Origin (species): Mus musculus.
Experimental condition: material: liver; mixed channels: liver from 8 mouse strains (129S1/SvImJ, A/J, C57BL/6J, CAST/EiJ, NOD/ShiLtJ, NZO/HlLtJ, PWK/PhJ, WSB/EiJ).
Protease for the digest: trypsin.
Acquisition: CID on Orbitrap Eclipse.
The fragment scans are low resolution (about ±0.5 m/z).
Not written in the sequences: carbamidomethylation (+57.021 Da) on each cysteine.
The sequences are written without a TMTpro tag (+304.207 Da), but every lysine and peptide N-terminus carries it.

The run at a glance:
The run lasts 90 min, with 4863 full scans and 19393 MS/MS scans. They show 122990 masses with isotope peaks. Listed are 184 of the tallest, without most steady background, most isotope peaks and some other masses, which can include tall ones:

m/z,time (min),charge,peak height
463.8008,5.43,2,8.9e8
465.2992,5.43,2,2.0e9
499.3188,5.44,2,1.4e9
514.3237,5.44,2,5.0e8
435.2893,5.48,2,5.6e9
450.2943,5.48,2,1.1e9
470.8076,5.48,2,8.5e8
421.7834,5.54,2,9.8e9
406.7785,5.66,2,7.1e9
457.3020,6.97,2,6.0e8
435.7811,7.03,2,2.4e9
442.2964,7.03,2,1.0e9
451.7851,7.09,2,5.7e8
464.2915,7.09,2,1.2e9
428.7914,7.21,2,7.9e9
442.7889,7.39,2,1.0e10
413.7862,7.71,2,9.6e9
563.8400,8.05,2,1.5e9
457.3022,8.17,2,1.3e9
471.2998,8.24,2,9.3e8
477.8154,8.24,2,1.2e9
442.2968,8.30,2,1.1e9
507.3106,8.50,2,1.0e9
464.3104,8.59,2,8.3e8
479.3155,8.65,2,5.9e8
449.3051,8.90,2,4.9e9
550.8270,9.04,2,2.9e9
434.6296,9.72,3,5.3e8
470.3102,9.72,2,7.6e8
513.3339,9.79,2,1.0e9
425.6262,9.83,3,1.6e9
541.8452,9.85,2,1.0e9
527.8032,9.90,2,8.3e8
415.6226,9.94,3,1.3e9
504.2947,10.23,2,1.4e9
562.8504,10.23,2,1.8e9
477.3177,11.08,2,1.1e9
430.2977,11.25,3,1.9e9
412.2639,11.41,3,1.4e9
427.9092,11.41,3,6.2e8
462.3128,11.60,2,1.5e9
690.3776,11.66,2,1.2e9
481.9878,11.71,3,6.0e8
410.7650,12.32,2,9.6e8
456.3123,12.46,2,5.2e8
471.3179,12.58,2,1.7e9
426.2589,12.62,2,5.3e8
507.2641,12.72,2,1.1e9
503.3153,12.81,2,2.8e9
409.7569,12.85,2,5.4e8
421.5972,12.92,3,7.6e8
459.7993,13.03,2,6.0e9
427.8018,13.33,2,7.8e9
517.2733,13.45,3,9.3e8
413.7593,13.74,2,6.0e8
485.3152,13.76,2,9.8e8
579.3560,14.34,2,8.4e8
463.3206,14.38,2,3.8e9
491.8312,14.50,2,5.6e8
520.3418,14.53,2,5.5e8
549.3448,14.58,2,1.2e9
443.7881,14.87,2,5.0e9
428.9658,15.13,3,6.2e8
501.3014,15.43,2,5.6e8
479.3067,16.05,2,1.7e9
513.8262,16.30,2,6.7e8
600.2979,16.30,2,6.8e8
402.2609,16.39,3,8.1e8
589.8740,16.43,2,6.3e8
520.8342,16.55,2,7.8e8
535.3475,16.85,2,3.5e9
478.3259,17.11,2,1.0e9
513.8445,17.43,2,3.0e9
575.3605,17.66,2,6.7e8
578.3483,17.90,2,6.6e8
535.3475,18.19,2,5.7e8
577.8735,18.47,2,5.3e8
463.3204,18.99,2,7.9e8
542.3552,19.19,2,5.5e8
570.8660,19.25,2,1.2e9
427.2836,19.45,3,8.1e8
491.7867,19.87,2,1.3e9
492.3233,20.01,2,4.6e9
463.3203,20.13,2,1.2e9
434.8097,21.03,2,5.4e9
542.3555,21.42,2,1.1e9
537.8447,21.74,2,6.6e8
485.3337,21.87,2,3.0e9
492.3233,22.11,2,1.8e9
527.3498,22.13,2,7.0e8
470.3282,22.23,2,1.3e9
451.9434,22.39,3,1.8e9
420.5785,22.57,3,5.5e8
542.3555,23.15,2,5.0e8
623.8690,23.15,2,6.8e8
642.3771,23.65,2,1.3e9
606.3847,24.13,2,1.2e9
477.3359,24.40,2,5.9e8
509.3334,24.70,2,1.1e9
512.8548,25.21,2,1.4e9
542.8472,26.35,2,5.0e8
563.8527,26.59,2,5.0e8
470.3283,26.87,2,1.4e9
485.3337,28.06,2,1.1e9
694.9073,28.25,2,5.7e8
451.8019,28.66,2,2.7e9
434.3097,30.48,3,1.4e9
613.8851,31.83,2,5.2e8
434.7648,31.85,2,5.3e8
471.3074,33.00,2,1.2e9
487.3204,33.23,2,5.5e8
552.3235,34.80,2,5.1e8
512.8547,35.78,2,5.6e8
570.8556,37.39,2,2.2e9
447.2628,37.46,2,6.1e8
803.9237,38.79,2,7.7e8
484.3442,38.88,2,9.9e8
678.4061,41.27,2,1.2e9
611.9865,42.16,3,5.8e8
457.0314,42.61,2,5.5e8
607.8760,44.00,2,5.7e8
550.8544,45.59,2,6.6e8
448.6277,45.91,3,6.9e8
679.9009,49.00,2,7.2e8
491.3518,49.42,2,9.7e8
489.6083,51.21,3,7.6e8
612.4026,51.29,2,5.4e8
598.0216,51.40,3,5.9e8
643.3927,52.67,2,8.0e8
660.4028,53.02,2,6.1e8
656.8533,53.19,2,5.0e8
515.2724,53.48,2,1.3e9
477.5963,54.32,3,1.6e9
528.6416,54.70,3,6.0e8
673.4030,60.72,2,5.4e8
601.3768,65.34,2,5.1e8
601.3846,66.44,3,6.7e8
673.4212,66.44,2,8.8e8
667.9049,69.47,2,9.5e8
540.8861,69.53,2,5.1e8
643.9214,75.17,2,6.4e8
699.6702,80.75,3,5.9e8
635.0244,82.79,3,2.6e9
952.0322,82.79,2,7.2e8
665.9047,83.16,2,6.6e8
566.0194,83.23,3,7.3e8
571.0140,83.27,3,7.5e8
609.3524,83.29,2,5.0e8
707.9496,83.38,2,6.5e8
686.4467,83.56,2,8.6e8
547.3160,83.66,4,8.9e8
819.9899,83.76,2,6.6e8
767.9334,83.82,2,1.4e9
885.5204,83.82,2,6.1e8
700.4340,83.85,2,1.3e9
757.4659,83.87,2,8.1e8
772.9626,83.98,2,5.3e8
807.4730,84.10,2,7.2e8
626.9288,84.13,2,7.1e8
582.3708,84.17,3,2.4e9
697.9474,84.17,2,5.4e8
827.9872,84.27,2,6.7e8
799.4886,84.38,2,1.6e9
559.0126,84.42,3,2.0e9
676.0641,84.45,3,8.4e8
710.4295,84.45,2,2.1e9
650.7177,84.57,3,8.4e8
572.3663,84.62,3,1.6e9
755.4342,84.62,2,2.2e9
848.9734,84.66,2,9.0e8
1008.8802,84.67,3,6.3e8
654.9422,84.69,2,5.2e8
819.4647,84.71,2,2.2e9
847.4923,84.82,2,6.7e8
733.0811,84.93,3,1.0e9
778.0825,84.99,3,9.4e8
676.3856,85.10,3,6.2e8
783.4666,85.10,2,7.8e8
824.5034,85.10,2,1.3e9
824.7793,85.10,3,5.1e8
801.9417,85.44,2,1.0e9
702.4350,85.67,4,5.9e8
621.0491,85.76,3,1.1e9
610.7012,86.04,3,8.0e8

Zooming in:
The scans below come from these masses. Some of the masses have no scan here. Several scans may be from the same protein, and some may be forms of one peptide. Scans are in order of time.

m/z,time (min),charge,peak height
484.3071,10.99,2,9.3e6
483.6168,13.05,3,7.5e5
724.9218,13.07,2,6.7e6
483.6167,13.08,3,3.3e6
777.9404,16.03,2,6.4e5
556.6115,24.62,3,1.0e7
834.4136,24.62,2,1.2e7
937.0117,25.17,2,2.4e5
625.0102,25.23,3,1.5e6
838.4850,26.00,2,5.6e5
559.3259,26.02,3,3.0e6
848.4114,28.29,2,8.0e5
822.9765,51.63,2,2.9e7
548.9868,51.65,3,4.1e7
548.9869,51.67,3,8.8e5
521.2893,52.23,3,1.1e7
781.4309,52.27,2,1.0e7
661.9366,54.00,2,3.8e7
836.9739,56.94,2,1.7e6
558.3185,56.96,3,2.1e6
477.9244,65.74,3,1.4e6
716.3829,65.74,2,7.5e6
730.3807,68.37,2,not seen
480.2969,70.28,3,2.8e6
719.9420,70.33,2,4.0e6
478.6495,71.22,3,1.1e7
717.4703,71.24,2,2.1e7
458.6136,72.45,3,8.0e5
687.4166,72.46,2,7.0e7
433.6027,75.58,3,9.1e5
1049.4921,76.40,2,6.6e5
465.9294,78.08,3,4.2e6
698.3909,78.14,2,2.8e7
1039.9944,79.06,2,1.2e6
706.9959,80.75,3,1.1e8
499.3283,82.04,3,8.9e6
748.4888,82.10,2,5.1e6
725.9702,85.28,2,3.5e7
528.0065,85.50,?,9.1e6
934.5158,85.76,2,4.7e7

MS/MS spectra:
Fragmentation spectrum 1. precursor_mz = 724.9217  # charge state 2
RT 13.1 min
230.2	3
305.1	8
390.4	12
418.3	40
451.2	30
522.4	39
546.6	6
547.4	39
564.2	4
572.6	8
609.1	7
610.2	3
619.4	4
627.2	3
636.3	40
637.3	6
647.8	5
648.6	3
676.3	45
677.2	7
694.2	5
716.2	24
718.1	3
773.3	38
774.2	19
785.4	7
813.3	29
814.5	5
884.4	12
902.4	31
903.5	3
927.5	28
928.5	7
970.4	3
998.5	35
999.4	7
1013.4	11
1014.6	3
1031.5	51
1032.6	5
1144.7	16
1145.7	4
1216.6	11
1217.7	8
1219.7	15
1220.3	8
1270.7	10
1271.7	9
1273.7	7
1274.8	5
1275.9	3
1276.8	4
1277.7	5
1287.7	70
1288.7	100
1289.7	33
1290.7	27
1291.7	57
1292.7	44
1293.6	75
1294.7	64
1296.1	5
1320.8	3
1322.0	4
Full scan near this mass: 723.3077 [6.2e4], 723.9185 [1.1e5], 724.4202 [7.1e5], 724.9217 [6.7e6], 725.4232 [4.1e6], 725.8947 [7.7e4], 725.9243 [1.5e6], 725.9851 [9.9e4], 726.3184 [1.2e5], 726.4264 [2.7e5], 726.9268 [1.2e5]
Top hit: IEEHNAK 0.99
From: Ketohexokinase (Khk, P97328)
Ions assigned: 451.2: y1, 522.4: y2, 636.3: y3, 773.3: y4, 902.4: y5, 1031.5: y6, 418.3: b1, 547.4: b2, 676.3: b3, 813.3: b4, 927.5: b5, 998.5: b6, 619.4: y3-17, 884.4: y5-18, 1013.4: y6-18, 390.4: a1, 785.4: a4, 970.4: a6, 716.2: precursor-18(2+), 637.3: y3 M+1, 677.2: b3 M+1, 774.2: y4 M+1, 814.5: b4 M+1, 903.5: y5 M+1, 928.5: b5 M+1, 999.4: b6 M+1, 1032.6: y6 M+1

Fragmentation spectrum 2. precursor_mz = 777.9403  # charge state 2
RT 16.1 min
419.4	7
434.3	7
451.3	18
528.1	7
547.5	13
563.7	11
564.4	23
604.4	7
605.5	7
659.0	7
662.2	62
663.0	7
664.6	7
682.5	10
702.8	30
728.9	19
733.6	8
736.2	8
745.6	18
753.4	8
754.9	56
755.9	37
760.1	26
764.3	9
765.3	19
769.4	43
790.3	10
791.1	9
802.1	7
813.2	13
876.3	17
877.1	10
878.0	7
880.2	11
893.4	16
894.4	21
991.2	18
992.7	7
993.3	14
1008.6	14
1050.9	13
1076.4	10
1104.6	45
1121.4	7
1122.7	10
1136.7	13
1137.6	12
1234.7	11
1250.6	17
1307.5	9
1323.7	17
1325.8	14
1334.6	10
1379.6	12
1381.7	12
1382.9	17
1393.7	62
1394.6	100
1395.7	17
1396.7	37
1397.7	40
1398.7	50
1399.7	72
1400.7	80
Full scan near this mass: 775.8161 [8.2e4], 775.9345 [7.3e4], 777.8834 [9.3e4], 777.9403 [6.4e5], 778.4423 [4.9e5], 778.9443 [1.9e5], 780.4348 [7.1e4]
Top hit: NQDQSNLK 0.99
From: Phosphopentomutase (Pgm2, Q7TSV4)
Ions assigned: 451.3: y1, 564.4: y2, 765.3: y4, 893.4: y5, 1008.6: y6, 1136.7: y7, 419.4: b1, 662.2: b3, 790.3: b4, 991.2: b6, 1104.6: b7, 434.3: y1-17, 663.0: b3 M+1

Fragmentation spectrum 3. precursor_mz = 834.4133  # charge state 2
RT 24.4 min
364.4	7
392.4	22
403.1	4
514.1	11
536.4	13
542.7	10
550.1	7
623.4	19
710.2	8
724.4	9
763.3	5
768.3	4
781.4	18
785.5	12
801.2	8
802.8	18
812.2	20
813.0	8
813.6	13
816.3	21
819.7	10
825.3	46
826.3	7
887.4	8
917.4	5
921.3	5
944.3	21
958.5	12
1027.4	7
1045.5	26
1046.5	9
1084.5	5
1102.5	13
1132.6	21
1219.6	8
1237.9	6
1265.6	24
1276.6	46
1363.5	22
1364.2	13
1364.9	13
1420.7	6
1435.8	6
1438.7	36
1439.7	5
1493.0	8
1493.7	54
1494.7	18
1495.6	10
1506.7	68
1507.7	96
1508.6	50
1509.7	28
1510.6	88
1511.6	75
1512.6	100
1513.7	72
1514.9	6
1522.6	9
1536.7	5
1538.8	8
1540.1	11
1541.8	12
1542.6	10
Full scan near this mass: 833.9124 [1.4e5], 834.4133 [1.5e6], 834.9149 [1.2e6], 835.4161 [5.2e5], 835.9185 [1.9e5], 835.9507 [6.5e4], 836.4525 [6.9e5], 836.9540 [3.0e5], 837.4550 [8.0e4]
Top hit: SGSSSAYTGYVER 0.99
From: Microsomal triglyceride transfer protein large subunit (Mttp, O08601)
Ions assigned: 403.1: y3, 724.4: y6, 887.4: y7, 958.5: y8, 1045.5: y9, 1132.6: y10, 1219.6: y11, 1276.6: y12, 392.4: b1, 536.4: b3, 781.4: b6, 1102.5: b9, 1265.6: b10, 1493.7: b12, 763.3: b6-18, 1084.5: b9-18, 364.4: a1, 623.4: b4 or y5, 825.3: precursor-18(2+), 1046.5: y9 M+1, 1494.7: b12 M+1

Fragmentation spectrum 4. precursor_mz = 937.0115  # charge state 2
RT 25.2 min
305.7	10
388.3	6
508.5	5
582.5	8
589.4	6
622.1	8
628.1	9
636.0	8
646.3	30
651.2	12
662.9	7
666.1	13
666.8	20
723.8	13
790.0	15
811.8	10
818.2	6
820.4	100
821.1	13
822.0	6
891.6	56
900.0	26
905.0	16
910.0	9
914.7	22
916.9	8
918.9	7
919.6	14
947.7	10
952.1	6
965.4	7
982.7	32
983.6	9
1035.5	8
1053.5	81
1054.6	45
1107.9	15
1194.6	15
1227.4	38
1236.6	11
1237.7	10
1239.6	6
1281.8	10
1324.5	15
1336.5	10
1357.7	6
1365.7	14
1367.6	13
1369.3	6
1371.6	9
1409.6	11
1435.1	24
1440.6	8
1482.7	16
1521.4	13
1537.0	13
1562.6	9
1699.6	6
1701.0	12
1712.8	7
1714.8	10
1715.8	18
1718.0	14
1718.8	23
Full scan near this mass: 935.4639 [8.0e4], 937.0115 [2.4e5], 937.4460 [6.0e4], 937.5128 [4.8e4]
Top hit: SLSSSSEAPSQGK 0.99
From: Enoyl-CoA delta isomerase 2 (Eci2, Q9WUR2) (or a close relative)
Ions assigned: 508.5: y2, 820.4: y5, 891.6: y6, 1194.6: y9, 1281.8: y10, 1053.5: b8, 1365.7: b11, 965.4: b7-17, 1035.5: b8-18, 1054.6: b8 M+1

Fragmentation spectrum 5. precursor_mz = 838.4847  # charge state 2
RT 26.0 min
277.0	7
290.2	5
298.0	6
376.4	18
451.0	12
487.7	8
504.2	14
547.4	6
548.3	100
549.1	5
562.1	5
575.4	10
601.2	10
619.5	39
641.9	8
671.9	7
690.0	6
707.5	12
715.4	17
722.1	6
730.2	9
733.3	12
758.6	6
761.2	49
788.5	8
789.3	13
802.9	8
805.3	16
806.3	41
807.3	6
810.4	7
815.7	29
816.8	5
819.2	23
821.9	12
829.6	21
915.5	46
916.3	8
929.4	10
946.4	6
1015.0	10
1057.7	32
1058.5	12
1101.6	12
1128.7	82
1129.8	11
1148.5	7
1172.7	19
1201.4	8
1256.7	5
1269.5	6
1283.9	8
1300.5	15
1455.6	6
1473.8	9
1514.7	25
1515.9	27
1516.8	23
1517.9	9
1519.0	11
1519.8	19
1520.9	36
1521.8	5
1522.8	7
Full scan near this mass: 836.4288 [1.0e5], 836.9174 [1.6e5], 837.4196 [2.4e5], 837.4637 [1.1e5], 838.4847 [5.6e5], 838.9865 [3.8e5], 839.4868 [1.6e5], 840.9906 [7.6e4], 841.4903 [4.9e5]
Top hit: AQAS(fo)APAQAPK 0.90
From: Large ribosomal subunit protein eL29 (Rpl29, P47915)
Ions assigned: 451.0: y1, 548.3: y2, 619.5: y3, 915.5: y6, 1101.6: y8, 1172.7: y9, 1300.5: y10, 376.4: b1, 504.2: b2, 575.4: b3, 761.2: b5, 929.4: b7, 1057.7: b8, 1128.7: b9, 641.9: y10-18(2+), 547.4: a3, 733.3: a5, 829.6: precursor-18(2+), 916.3: y6 M+1, 1058.5: b8 M+1, 1129.8: b9 M+1

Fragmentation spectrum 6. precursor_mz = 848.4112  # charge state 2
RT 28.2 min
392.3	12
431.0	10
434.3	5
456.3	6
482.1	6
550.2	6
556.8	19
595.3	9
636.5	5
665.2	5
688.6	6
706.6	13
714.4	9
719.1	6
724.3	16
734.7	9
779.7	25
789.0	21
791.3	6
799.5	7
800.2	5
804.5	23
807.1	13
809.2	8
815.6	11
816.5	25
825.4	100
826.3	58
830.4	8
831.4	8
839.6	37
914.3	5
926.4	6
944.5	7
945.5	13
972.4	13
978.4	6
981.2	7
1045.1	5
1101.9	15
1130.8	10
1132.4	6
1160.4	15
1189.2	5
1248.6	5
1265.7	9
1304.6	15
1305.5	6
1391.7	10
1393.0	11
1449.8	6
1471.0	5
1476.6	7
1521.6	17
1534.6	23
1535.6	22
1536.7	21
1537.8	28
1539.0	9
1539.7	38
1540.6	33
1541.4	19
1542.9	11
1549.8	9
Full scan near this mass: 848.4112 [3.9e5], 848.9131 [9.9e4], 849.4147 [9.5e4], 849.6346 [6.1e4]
Top hit: SGSS(fo)SAYTGYVER 0.15; or SGS(fo)SSAYTGYVER 0.15; or SGSSS(fo)AYTGYVER 0.05; or another sequence or form 0.65
These differ only in where the modification sits.
From: Microsomal triglyceride transfer protein large subunit (Mttp, O08601), if the peptide is right
Ions assigned (best match): 724.3: y6, 1160.4: y10, 1304.6: y12, 392.3: b1, 809.2: b6, 972.4: b7, 1521.6: b12, 431.0: b2-18, 791.3: b6-18, 839.6: precursor-18(2+), 1305.5: y12 M+1

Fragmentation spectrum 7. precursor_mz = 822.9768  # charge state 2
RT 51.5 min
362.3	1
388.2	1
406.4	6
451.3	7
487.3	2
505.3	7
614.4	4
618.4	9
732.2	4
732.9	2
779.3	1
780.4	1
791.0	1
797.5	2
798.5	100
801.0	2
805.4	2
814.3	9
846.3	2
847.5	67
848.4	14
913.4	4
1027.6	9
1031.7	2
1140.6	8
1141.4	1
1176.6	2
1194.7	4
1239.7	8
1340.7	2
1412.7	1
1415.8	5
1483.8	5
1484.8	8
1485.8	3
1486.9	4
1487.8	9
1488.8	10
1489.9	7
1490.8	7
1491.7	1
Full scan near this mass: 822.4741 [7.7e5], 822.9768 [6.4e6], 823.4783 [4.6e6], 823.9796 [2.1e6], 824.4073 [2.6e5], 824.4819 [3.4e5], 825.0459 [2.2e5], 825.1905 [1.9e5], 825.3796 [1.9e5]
Top hit: TVINDPSYK 0.99
From: UDP-glucuronosyltransferase (Ugt2b1, Q8R084)
Ions assigned: 451.3: y1, 614.4: y2, 798.5: y4, 913.4: y5, 1027.6: y6, 1140.6: y7, 1239.7: y8, 406.4: b1, 505.3: b2, 618.4: b3, 847.5: b5, 1031.7: b7, 1194.7: b8, 487.3: b2-18, 814.3: precursor-18(2+), 848.4: b5 M+1

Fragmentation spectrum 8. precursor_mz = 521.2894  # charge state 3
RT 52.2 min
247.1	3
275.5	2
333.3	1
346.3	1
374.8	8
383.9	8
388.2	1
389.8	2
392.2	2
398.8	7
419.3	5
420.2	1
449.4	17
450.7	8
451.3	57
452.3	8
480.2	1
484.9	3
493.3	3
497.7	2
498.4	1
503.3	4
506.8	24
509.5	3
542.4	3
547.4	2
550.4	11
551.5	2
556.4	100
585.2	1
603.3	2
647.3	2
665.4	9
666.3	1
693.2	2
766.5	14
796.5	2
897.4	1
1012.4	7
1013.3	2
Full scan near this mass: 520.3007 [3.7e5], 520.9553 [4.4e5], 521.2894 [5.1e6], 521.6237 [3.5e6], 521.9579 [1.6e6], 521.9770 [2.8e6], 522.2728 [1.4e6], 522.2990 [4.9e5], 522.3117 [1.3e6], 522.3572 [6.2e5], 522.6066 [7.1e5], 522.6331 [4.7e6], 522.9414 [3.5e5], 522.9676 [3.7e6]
Top hit: NPSYMDVK 0.99
From: Microsomal triglyceride transfer protein large subunit (Mttp, O08601)
Ions assigned: 451.3: y1, 550.4: y2, 665.4: y3, 398.8: y4(2+), 419.3: b1, 766.5: b4, 383.9: b4(2+), 897.4: b5, 449.4: b5(2+), 1012.4: b6, 506.8: b6(2+), 556.4: b7(2+), 389.8: y4-18(2+), 374.8: b4-18(2+), 420.2: b1 M+1, 452.3: y1 M+1, 551.5: y2 M+1, 666.3: y3 M+1, 1013.3: b6 M+1

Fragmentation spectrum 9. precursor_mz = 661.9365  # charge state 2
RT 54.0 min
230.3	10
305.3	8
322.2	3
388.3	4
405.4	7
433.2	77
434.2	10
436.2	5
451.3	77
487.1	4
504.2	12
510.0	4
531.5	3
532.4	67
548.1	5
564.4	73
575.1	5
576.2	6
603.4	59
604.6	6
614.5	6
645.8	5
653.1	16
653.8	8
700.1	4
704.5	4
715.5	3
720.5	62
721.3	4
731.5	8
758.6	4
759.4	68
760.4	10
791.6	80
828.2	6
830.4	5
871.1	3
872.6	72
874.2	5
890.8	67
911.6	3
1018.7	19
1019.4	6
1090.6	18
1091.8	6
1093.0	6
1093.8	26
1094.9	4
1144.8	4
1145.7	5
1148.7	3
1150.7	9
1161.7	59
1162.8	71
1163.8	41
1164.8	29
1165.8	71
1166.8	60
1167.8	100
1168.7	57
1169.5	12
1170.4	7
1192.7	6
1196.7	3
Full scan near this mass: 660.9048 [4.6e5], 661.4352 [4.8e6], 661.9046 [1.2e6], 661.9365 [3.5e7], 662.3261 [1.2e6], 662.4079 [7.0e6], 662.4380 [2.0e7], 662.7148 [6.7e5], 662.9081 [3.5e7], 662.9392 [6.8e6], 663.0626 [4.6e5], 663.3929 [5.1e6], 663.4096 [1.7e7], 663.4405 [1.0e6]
Top hit: QVAGVIK 0.90
From: Microsomal triglyceride transfer protein large subunit (Mttp, O08601)
Ions assigned: 451.3: y1, 564.4: y2, 720.5: y4, 791.6: y5, 890.8: y6, 433.2: b1, 532.4: b2, 603.4: b3, 759.4: b5, 872.6: b6, 405.4: a1, 504.2: a2, 731.5: a5, 653.1: precursor-18(2+), 434.2: b1 M+1, 604.6: b3 M+1, 760.4: b5 M+1

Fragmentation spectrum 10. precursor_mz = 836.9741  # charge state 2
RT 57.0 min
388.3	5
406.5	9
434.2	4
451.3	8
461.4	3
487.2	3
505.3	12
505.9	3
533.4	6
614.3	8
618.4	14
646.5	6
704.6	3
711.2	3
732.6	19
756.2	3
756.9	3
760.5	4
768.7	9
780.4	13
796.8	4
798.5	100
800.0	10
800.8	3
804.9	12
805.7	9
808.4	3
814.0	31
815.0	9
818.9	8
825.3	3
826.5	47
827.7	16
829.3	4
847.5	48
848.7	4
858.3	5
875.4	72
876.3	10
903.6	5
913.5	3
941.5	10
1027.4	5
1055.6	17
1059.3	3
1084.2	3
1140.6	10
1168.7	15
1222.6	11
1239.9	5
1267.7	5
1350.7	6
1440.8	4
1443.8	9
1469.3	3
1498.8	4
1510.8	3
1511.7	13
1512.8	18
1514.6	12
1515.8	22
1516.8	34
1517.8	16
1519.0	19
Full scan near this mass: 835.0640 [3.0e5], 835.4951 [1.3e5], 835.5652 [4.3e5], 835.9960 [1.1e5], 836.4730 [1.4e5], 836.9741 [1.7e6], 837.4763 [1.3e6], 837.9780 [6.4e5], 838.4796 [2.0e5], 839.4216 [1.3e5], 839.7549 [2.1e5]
Relative to scan 7, the neutral mass is about 27.99 Da heavier. The peaks in common include scan 7's b1, b2, b3, b5, y1 and y2. Moved by the same mass: that scan's b8 to 1222.6, y4 to 826.5, y5 to 941.5, y6 to 1055.6, y7 to 1168.7.
Top hit: TVINDPS(fo)YK 0.90
From: UDP-glucuronosyltransferase (Ugt2b1, Q8R084)
Ions assigned: 451.3: y1, 614.3: y2, 826.5: y4, 941.5: y5, 1055.6: y6, 1168.7: y7, 1267.7: y8, 406.5: b1, 505.3: b2, 618.4: b3, 732.6: b4, 847.5: b5, 1222.6: b8, 808.4: y4-18, 487.2: b2-18, 704.6: a4

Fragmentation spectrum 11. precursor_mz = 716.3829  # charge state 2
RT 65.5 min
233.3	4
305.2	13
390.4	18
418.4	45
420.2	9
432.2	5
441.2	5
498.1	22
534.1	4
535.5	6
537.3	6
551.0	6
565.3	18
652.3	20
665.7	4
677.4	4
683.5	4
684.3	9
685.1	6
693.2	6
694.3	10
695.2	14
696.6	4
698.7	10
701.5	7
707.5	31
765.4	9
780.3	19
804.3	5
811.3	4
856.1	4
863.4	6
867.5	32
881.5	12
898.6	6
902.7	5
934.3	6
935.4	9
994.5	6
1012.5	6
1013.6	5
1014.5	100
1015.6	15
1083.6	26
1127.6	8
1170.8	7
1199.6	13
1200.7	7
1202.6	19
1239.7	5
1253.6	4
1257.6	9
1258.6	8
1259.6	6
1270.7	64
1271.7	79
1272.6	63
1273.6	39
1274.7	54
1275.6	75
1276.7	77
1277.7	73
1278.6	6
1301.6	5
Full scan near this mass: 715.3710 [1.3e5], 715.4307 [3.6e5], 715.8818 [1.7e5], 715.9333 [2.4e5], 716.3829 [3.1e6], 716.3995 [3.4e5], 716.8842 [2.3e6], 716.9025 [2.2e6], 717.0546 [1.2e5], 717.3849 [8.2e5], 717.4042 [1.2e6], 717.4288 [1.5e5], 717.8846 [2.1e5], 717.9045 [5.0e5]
Top hit: LFSGATMASSR 0.99
From: Mitochondrial dicarboxylate carrier (Slc25a10, Q9QZD8)
Ions assigned: 420.2: y4, 780.3: y8, 867.5: y9, 1014.5: y10, 418.4: b1, 565.3: b2, 881.5: b6, 1012.5: b7, 1083.6: b8, 1257.6: b10, 863.4: b6-18, 994.5: b7-18, 1239.7: b10-18, 390.4: a1, 537.3: a2, 652.3: y6 or b3, 707.5: precursor-18(2+), 1013.6: b7 M+1, 1015.6: y10 M+1, 1258.6: b10 M+1

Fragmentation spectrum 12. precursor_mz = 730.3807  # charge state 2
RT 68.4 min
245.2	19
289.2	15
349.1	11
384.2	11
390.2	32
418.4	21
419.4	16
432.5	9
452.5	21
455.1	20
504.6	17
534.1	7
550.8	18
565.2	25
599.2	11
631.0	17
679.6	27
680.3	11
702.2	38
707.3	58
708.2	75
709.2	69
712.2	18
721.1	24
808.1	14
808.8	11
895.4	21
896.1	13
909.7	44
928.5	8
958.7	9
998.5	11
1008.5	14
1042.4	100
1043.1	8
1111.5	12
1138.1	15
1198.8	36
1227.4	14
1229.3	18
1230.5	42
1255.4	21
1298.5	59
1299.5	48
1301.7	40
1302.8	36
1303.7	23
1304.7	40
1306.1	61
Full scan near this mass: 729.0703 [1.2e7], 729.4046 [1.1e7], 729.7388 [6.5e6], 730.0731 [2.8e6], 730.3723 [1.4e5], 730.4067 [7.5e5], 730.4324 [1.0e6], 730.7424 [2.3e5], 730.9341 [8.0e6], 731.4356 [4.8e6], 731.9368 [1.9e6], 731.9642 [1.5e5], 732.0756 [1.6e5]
Relative to scan 11, this peptide measures about 28.00 Da heavier. Shared peaks include scan 11's b1 and b2. Moved by the same mass: scan 11's b6 to 909.7, b8 to 1111.5, y8 to 808.1, y9 to 895.4, y10 to 1042.4.
Top hit: LFSGAT(fo)MASSR 0.65; or LFS(fo)GATMASSR 0.20
These differ only in where the modification sits.
From: Mitochondrial dicarboxylate carrier (Slc25a10, Q9QZD8)
Ions assigned (best match): 349.1: y3, 680.3: y6, 808.1: y8, 895.4: y9, 1042.4: y10, 418.4: b1, 565.2: b2, 909.7: b6, 1111.5: b8, 1198.8: b9, 245.2: y2-17, 534.1: y5-17, 390.2: a1

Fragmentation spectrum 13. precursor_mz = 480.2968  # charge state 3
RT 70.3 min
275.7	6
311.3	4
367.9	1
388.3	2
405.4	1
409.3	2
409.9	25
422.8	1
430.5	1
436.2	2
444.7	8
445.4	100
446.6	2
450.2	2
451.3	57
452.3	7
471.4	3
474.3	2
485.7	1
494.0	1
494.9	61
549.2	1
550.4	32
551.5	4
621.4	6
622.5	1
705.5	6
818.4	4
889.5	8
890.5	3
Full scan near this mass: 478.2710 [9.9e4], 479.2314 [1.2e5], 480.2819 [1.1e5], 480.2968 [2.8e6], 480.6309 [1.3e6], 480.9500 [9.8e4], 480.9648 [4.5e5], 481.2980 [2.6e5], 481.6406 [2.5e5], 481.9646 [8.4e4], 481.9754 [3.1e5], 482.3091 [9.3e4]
Top hit: ADVDLAVK 0.99
From: Aldehyde dehydrogenase X, mitochondrial (Aldh1b1, Q9CZS1)
Ions assigned: 451.3: y1, 550.4: y2, 275.7: y2(2+), 621.4: y3, 311.3: y3(2+), 705.5: b4, 818.4: b5, 409.9: b5(2+), 889.5: b6, 445.4: b6(2+), 494.9: b7(2+), 452.3: y1 M+1, 551.5: y2 M+1, 622.5: y3 M+1, 890.5: b6 M+1

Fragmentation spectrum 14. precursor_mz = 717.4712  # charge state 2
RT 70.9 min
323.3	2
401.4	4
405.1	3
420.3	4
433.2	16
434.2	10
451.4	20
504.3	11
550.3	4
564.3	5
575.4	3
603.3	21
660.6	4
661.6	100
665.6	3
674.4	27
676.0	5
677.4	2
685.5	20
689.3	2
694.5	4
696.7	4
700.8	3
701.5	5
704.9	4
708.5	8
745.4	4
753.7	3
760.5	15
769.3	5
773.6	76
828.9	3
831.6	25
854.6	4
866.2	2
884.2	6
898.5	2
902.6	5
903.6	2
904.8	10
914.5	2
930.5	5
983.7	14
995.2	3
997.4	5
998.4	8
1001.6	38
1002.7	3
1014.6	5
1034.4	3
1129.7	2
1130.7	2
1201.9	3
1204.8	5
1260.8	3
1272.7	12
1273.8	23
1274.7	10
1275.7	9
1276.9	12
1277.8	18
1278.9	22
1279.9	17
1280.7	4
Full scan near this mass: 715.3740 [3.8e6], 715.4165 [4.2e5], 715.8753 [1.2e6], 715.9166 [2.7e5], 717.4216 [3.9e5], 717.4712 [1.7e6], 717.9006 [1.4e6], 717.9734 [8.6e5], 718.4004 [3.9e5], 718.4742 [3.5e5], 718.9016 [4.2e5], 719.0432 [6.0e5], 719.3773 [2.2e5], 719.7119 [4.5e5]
Top hit: QAVAVPLK 0.99
From: Formimidoyltransferase-cyclodeaminase (Ftcd, Q91XD4)
Ions assigned: 451.4: y1, 564.3: y2, 661.6: y3, 760.5: y4, 831.6: y5, 1001.6: y7, 433.2: b1, 504.3: b2, 603.3: b3, 674.4: b4, 773.6: b5, 983.7: b7, 575.4: a3, 708.5: precursor-18(2+), 1002.7: y7 M+1

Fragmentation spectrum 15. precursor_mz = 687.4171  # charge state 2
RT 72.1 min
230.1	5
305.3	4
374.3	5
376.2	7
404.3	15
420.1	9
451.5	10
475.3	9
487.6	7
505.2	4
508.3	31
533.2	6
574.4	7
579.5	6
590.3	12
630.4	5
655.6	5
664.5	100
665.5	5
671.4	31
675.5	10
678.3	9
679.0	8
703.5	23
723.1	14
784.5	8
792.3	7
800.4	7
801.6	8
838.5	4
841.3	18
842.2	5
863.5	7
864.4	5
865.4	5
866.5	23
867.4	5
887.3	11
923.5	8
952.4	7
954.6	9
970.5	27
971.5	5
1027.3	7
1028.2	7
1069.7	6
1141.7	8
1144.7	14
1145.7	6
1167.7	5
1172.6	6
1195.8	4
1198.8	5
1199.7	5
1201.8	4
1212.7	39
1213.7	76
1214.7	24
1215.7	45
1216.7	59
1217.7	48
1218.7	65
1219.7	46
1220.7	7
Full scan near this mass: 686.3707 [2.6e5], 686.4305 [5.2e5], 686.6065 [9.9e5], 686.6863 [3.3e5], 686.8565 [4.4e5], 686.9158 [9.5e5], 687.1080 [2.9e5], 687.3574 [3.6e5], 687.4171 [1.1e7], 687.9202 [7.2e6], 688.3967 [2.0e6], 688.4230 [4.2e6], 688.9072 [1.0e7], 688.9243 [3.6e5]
Top hit: S(fo)LGLYGK 0.90
From: Glutathione S-transferase P 1 (Gstp1, P19157) (or a close relative)
Ions assigned: 451.5: y1, 508.3: y2, 671.4: y3, 784.5: y4, 841.3: y5, 954.6: y6, 420.1: b1, 533.2: b2, 590.3: b3, 703.5: b4, 866.5: b5, 923.5: b6, 675.5: a4, 838.5: a5, 678.3: precursor-18(2+), 842.2: y5 M+1, 867.4: b5 M+1

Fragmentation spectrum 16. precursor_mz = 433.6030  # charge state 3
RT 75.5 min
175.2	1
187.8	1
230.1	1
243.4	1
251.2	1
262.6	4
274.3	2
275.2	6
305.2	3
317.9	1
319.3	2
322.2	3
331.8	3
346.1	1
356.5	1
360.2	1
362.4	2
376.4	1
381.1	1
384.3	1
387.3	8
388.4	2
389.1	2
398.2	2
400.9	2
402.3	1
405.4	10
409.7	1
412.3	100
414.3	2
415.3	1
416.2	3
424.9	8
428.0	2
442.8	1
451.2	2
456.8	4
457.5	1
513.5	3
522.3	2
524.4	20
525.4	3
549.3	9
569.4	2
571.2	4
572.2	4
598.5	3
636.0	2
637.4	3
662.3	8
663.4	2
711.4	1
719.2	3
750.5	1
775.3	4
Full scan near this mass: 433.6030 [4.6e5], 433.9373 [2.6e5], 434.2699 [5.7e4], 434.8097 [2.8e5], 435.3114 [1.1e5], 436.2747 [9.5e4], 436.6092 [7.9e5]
Top hit: PM(ox)LLHLVR 0.85; or P(ox)MLLHLVR 0.10
These differ only in where the modification sits.
From: Microsomal triglyceride transfer protein large subunit (Mttp, O08601)
Ions assigned (best match): 387.3: y3, 524.4: y4, 262.6: y4(2+), 637.4: y5, 319.3: y5(2+), 549.3: b2, 662.3: b3, 775.3: b4, 456.8: b5(2+), 513.5: b6(2+), 388.4: y3 M+1, 525.4: y4 M+1, 663.4: b3 M+1

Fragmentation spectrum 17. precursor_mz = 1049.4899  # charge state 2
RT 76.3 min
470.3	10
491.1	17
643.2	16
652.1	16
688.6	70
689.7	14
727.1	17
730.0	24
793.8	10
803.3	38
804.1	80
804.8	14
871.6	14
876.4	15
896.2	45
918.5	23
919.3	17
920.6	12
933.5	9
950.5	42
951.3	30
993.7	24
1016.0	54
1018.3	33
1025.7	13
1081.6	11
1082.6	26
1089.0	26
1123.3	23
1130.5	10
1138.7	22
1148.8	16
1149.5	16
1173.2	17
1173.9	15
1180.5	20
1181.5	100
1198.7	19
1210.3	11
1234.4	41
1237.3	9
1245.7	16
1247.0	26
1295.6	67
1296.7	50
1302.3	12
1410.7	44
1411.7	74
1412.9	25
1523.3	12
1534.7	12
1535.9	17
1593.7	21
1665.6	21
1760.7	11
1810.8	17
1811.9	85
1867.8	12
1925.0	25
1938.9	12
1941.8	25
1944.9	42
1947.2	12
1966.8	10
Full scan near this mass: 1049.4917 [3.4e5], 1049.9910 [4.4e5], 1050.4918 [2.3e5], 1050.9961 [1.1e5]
Top hit: EAAQMDMVN(deam)DGVEDLR 0.55; or another sequence or form 0.45
From: Glutathione S-transferase P 1 (Gstp1, P19157), if the peptide is right
Ions assigned: 688.6: y6, 803.3: y7, 918.5: y8, 1593.7: y14, 950.5: b6, 1081.6: b7, 1180.5: b8, 1295.6: b9, 1410.7: b10, 1810.8: b14, 933.5: b6-17, 689.7: y6 M+1, 951.3: b6 M+1, 1296.7: b9 M+1

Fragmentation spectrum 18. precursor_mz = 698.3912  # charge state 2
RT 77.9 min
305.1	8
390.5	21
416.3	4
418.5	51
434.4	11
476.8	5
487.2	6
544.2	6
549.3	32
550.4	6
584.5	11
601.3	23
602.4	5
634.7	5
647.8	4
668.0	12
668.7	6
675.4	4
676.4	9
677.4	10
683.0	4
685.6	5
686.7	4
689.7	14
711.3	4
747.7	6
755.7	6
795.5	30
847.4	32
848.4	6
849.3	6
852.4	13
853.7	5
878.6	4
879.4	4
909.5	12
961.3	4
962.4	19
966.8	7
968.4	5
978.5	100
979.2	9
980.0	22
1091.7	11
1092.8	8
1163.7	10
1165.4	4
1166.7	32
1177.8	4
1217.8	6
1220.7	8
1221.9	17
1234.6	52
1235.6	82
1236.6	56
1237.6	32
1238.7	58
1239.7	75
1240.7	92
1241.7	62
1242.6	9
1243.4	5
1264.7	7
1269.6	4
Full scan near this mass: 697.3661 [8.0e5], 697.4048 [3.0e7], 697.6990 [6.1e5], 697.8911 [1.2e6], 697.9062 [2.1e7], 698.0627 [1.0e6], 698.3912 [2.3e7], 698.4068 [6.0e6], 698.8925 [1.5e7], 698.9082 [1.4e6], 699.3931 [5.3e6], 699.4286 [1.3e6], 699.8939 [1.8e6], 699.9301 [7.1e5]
Top hit: IMFVGGPNTR 0.99
From: 3-hydroxyanthranilate 3,4-dioxygenase (Haao, Q78JT3)
Ions assigned: 487.2: y4, 544.2: y5, 601.3: y6, 847.4: y8, 978.5: y9, 418.5: b1, 549.3: b2, 795.5: b4, 852.4: b5, 909.5: b6, 1221.9: b9, 390.5: a1 or y3, 689.7: precursor-18(2+), 550.4: b2 M+1, 602.4: y6 M+1, 848.4: y8 M+1

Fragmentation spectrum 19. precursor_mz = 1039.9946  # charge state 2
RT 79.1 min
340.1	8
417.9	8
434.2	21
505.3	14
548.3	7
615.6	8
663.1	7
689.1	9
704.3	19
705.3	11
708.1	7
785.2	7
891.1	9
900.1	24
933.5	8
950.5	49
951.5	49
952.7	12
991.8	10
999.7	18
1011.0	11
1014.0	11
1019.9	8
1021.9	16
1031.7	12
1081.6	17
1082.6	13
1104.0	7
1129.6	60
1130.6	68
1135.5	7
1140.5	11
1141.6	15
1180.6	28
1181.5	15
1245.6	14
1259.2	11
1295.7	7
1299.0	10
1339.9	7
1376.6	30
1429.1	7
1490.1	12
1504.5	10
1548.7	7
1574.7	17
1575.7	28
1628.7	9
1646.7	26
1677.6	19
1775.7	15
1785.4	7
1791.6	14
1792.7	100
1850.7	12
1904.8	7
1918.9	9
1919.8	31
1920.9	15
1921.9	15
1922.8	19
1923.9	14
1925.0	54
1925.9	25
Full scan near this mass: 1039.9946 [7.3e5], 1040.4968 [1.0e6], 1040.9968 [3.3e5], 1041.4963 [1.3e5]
Top hit: EAAQMDMVNDGVED(-h2o)LR 0.50; or EAAQMDMVNDGVE(-h2o)DLR 0.30; or another sequence or form 0.20
These differ only in where the modification sits.
From: Glutathione S-transferase P 1 (Gstp1, P19157)
Ions assigned (best match): 1129.6: y10, 1574.7: y14, 434.2: b1, 505.3: b2, 704.3: b4, 950.5: b6, 1081.6: b7, 1180.6: b8, 1904.8: b15, 1628.7: y15-17, 933.5: b6-17, 1548.7: b12-17, 548.3: a3, 705.3: b4 M+1, 1082.6: b7 M+1, 1181.5: b8 M+1

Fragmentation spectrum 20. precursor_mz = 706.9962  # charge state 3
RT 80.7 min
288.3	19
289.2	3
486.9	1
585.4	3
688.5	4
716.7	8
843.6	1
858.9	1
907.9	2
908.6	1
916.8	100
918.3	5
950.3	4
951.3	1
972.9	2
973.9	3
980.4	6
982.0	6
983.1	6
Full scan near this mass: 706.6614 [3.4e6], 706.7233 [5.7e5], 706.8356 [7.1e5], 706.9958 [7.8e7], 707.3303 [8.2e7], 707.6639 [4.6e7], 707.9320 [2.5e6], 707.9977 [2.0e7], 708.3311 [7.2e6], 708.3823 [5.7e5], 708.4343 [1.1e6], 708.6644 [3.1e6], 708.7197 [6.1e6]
Top hit: EAAQMDMVNDGVEDLR + a sodium ion in place of a proton (+21.982 Da) (site open) 0.40; or another sequence or form 0.60
From: Glutathione S-transferase P 1 (Gstp1, P19157), if the peptide is right
Ions assigned: 288.3: y2, 688.5: y6, 716.7: b10(2+), 916.8: b14(2+)

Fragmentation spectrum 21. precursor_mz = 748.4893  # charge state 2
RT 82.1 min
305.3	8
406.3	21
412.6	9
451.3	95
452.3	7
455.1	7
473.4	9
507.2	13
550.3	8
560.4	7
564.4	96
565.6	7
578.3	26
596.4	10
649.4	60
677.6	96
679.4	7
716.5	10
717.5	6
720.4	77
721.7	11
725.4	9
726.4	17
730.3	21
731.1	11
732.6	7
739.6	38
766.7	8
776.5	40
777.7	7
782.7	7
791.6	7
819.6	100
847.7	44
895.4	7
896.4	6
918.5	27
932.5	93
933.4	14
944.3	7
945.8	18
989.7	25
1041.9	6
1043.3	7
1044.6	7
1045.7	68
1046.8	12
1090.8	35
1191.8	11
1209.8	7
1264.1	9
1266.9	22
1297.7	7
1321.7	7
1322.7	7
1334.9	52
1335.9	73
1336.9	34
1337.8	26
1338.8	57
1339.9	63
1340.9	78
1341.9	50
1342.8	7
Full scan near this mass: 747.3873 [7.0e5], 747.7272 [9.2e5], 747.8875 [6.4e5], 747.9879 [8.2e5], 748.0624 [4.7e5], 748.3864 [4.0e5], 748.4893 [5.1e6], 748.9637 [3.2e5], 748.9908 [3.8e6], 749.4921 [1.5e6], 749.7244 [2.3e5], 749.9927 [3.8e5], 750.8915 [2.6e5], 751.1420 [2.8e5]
Top hit: TTAAAVILK 0.99
From: Microsomal triglyceride transfer protein large subunit (Mttp, O08601)
Ions assigned: 451.3: y1, 564.4: y2, 677.6: y3, 776.5: y4, 847.7: y5, 918.5: y6, 989.7: y7, 1090.8: y8, 406.3: b1, 507.2: b2, 578.3: b3, 649.4: b4, 720.4: b5, 819.6: b6, 932.5: b7, 1045.7: b8, 560.4: b3-18, 550.3: a3, 791.6: a6, 739.6: precursor-18(2+), 452.3: y1 M+1, 777.7: y4 M+1, 933.4: b7 M+1, 1046.8: b8 M+1

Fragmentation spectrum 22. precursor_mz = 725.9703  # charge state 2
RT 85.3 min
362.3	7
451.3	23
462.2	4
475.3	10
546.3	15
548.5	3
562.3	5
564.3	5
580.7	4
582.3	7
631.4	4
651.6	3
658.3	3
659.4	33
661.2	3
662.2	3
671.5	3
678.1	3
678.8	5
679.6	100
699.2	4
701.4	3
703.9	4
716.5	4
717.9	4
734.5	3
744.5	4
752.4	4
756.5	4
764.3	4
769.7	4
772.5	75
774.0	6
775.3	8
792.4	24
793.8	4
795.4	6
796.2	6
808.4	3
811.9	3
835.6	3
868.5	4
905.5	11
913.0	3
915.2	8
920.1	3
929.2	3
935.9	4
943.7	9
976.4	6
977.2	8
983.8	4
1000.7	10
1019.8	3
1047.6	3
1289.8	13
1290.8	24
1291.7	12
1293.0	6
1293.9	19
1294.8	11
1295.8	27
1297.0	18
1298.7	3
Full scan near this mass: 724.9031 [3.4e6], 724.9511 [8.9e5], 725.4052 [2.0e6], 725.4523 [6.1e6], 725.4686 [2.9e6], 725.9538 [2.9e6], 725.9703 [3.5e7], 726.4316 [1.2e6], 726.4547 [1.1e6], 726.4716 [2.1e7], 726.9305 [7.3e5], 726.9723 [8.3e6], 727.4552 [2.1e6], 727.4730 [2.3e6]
Top hit: GIAIIPMK 0.99
From: Aldehyde oxidase 3 (Aox3, G3X982)
Ions assigned: 451.3: y1, 582.3: y2, 679.6: y3, 792.4: y4, 905.5: y5, 362.3: b1, 475.3: b2, 546.3: b3, 659.4: b4, 772.5: b5, 1000.7: b7, 564.3: y2-18, 631.4: a4, 744.5: a5

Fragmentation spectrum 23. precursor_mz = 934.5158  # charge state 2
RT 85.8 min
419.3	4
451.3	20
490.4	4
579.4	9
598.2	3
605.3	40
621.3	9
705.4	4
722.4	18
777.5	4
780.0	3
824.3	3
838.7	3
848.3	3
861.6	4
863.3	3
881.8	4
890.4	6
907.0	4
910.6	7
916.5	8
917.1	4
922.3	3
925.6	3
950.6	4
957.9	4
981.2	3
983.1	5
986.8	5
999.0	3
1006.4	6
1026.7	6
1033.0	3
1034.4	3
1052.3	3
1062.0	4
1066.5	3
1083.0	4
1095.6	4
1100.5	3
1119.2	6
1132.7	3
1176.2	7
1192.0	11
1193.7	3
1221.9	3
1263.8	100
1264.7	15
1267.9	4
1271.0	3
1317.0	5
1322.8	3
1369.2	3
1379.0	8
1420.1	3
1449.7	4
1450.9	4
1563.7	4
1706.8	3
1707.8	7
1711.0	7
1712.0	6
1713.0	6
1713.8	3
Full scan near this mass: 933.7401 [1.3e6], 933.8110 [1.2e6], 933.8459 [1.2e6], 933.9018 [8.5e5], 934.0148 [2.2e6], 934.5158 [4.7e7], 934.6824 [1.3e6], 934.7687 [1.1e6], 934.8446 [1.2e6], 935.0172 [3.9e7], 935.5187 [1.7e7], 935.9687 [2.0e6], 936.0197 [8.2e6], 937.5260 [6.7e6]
Top hit: NADPEVNLLFYLR 0.98
From: Aldehyde oxidase 3 (Aox3, G3X982)
Ions assigned: 451.3: y3, 598.2: y4, 1263.8: y10, 1379.0: y11, 1449.7: y12, 419.3: b1, 490.4: b2, 605.3: b3, 1026.7: b7-18, 925.6: precursor-18(2+), 1264.7: y10 M+1, 1450.9: y12 M+1

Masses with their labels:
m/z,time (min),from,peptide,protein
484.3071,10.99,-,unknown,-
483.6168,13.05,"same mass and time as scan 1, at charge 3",IEEHNAK,Khk
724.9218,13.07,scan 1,IEEHNAK,Khk
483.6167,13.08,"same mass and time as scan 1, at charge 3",IEEHNAK,Khk
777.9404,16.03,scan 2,NQDQSNLK,Pgm2
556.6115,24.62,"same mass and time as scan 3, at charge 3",SGSSSAYTGYVER,Mttp
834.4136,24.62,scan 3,SGSSSAYTGYVER,Mttp
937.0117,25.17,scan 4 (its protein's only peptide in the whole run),SLSSSSEAPSQGK,Eci2 (or a close relative) (rests on one peptide)
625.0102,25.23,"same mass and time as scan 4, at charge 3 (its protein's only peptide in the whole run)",SLSSSSEAPSQGK,Eci2 (or a close relative) (rests on one peptide)
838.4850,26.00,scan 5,AQAS(fo)APAQAPK,Rpl29
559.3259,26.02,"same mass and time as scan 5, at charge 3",AQAS(fo)APAQAPK,Rpl29
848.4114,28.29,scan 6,SGSS(fo)SAYTGYVER (only a guess),"Mttp, if the peptide is right"
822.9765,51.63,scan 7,TVINDPSYK,Ugt2b1
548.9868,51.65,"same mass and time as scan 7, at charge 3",TVINDPSYK,Ugt2b1
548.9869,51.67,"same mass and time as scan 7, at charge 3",TVINDPSYK,Ugt2b1
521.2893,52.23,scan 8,NPSYMDVK,Mttp
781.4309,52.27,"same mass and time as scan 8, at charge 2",NPSYMDVK,Mttp
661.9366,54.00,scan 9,QVAGVIK,Mttp
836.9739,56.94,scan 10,TVINDPS(fo)YK,Ugt2b1
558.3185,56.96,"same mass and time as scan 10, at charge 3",TVINDPS(fo)YK,Ugt2b1
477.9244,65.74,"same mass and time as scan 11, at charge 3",LFSGATMASSR,Slc25a10
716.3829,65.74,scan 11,LFSGATMASSR,Slc25a10
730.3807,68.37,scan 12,LFSGAT(fo)MASSR (site uncertain),Slc25a10
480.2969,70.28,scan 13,ADVDLAVK,Aldh1b1
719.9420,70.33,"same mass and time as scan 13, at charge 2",ADVDLAVK,Aldh1b1
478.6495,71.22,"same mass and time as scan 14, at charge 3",QAVAVPLK,Ftcd
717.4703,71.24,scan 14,QAVAVPLK,Ftcd
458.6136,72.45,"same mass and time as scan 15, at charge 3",S(fo)LGLYGK,Gstp1 (or a close relative)
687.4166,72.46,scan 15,S(fo)LGLYGK,Gstp1 (or a close relative)
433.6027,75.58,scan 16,PM(ox)LLHLVR (site uncertain),Mttp
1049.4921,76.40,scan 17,EAAQMDMVN(deam)DGVEDLR (uncertain),"Gstp1, if the peptide is right"
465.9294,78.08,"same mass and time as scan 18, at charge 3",IMFVGGPNTR,Haao
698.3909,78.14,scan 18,IMFVGGPNTR,Haao
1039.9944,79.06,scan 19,EAAQMDMVNDGVED(-h2o)LR (site uncertain),Gstp1
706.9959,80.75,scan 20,EAAQMDMVNDGVEDLR + a sodium ion in place of a proton (+21.982 Da) (site open) (only a guess),"Gstp1, if the peptide is right"
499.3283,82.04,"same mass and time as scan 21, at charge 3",TTAAAVILK,Mttp
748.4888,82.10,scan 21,TTAAAVILK,Mttp
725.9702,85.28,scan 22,GIAIIPMK,Aox3
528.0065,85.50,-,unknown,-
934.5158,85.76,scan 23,NADPEVNLLFYLR,Aox3

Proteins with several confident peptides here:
- Scans 3, 8, 9, 16 and 21: 5 peptides of Microsomal triglyceride transfer protein large subunit (Mttp, O08601). These scans cover residues 122-129, 272-278, 541-557 and 610-622 of its 894 residues. Scan 6 may belong here too.
- Scans 15 and 19: 2 peptides of Glutathione S-transferase P 1 (Gstp1, P19157). These scans cover residues 76-82 and 86-101 of its 210 residues. 1 of the peptides could also come from a close relative. Scans 17 and 20 may belong here too.
- Scans 22 and 23: 2 peptides of Aldehyde oxidase 3 (Aox3, G3X982). These scans cover residues 23-35 and 1002-1009 of its 1335 residues.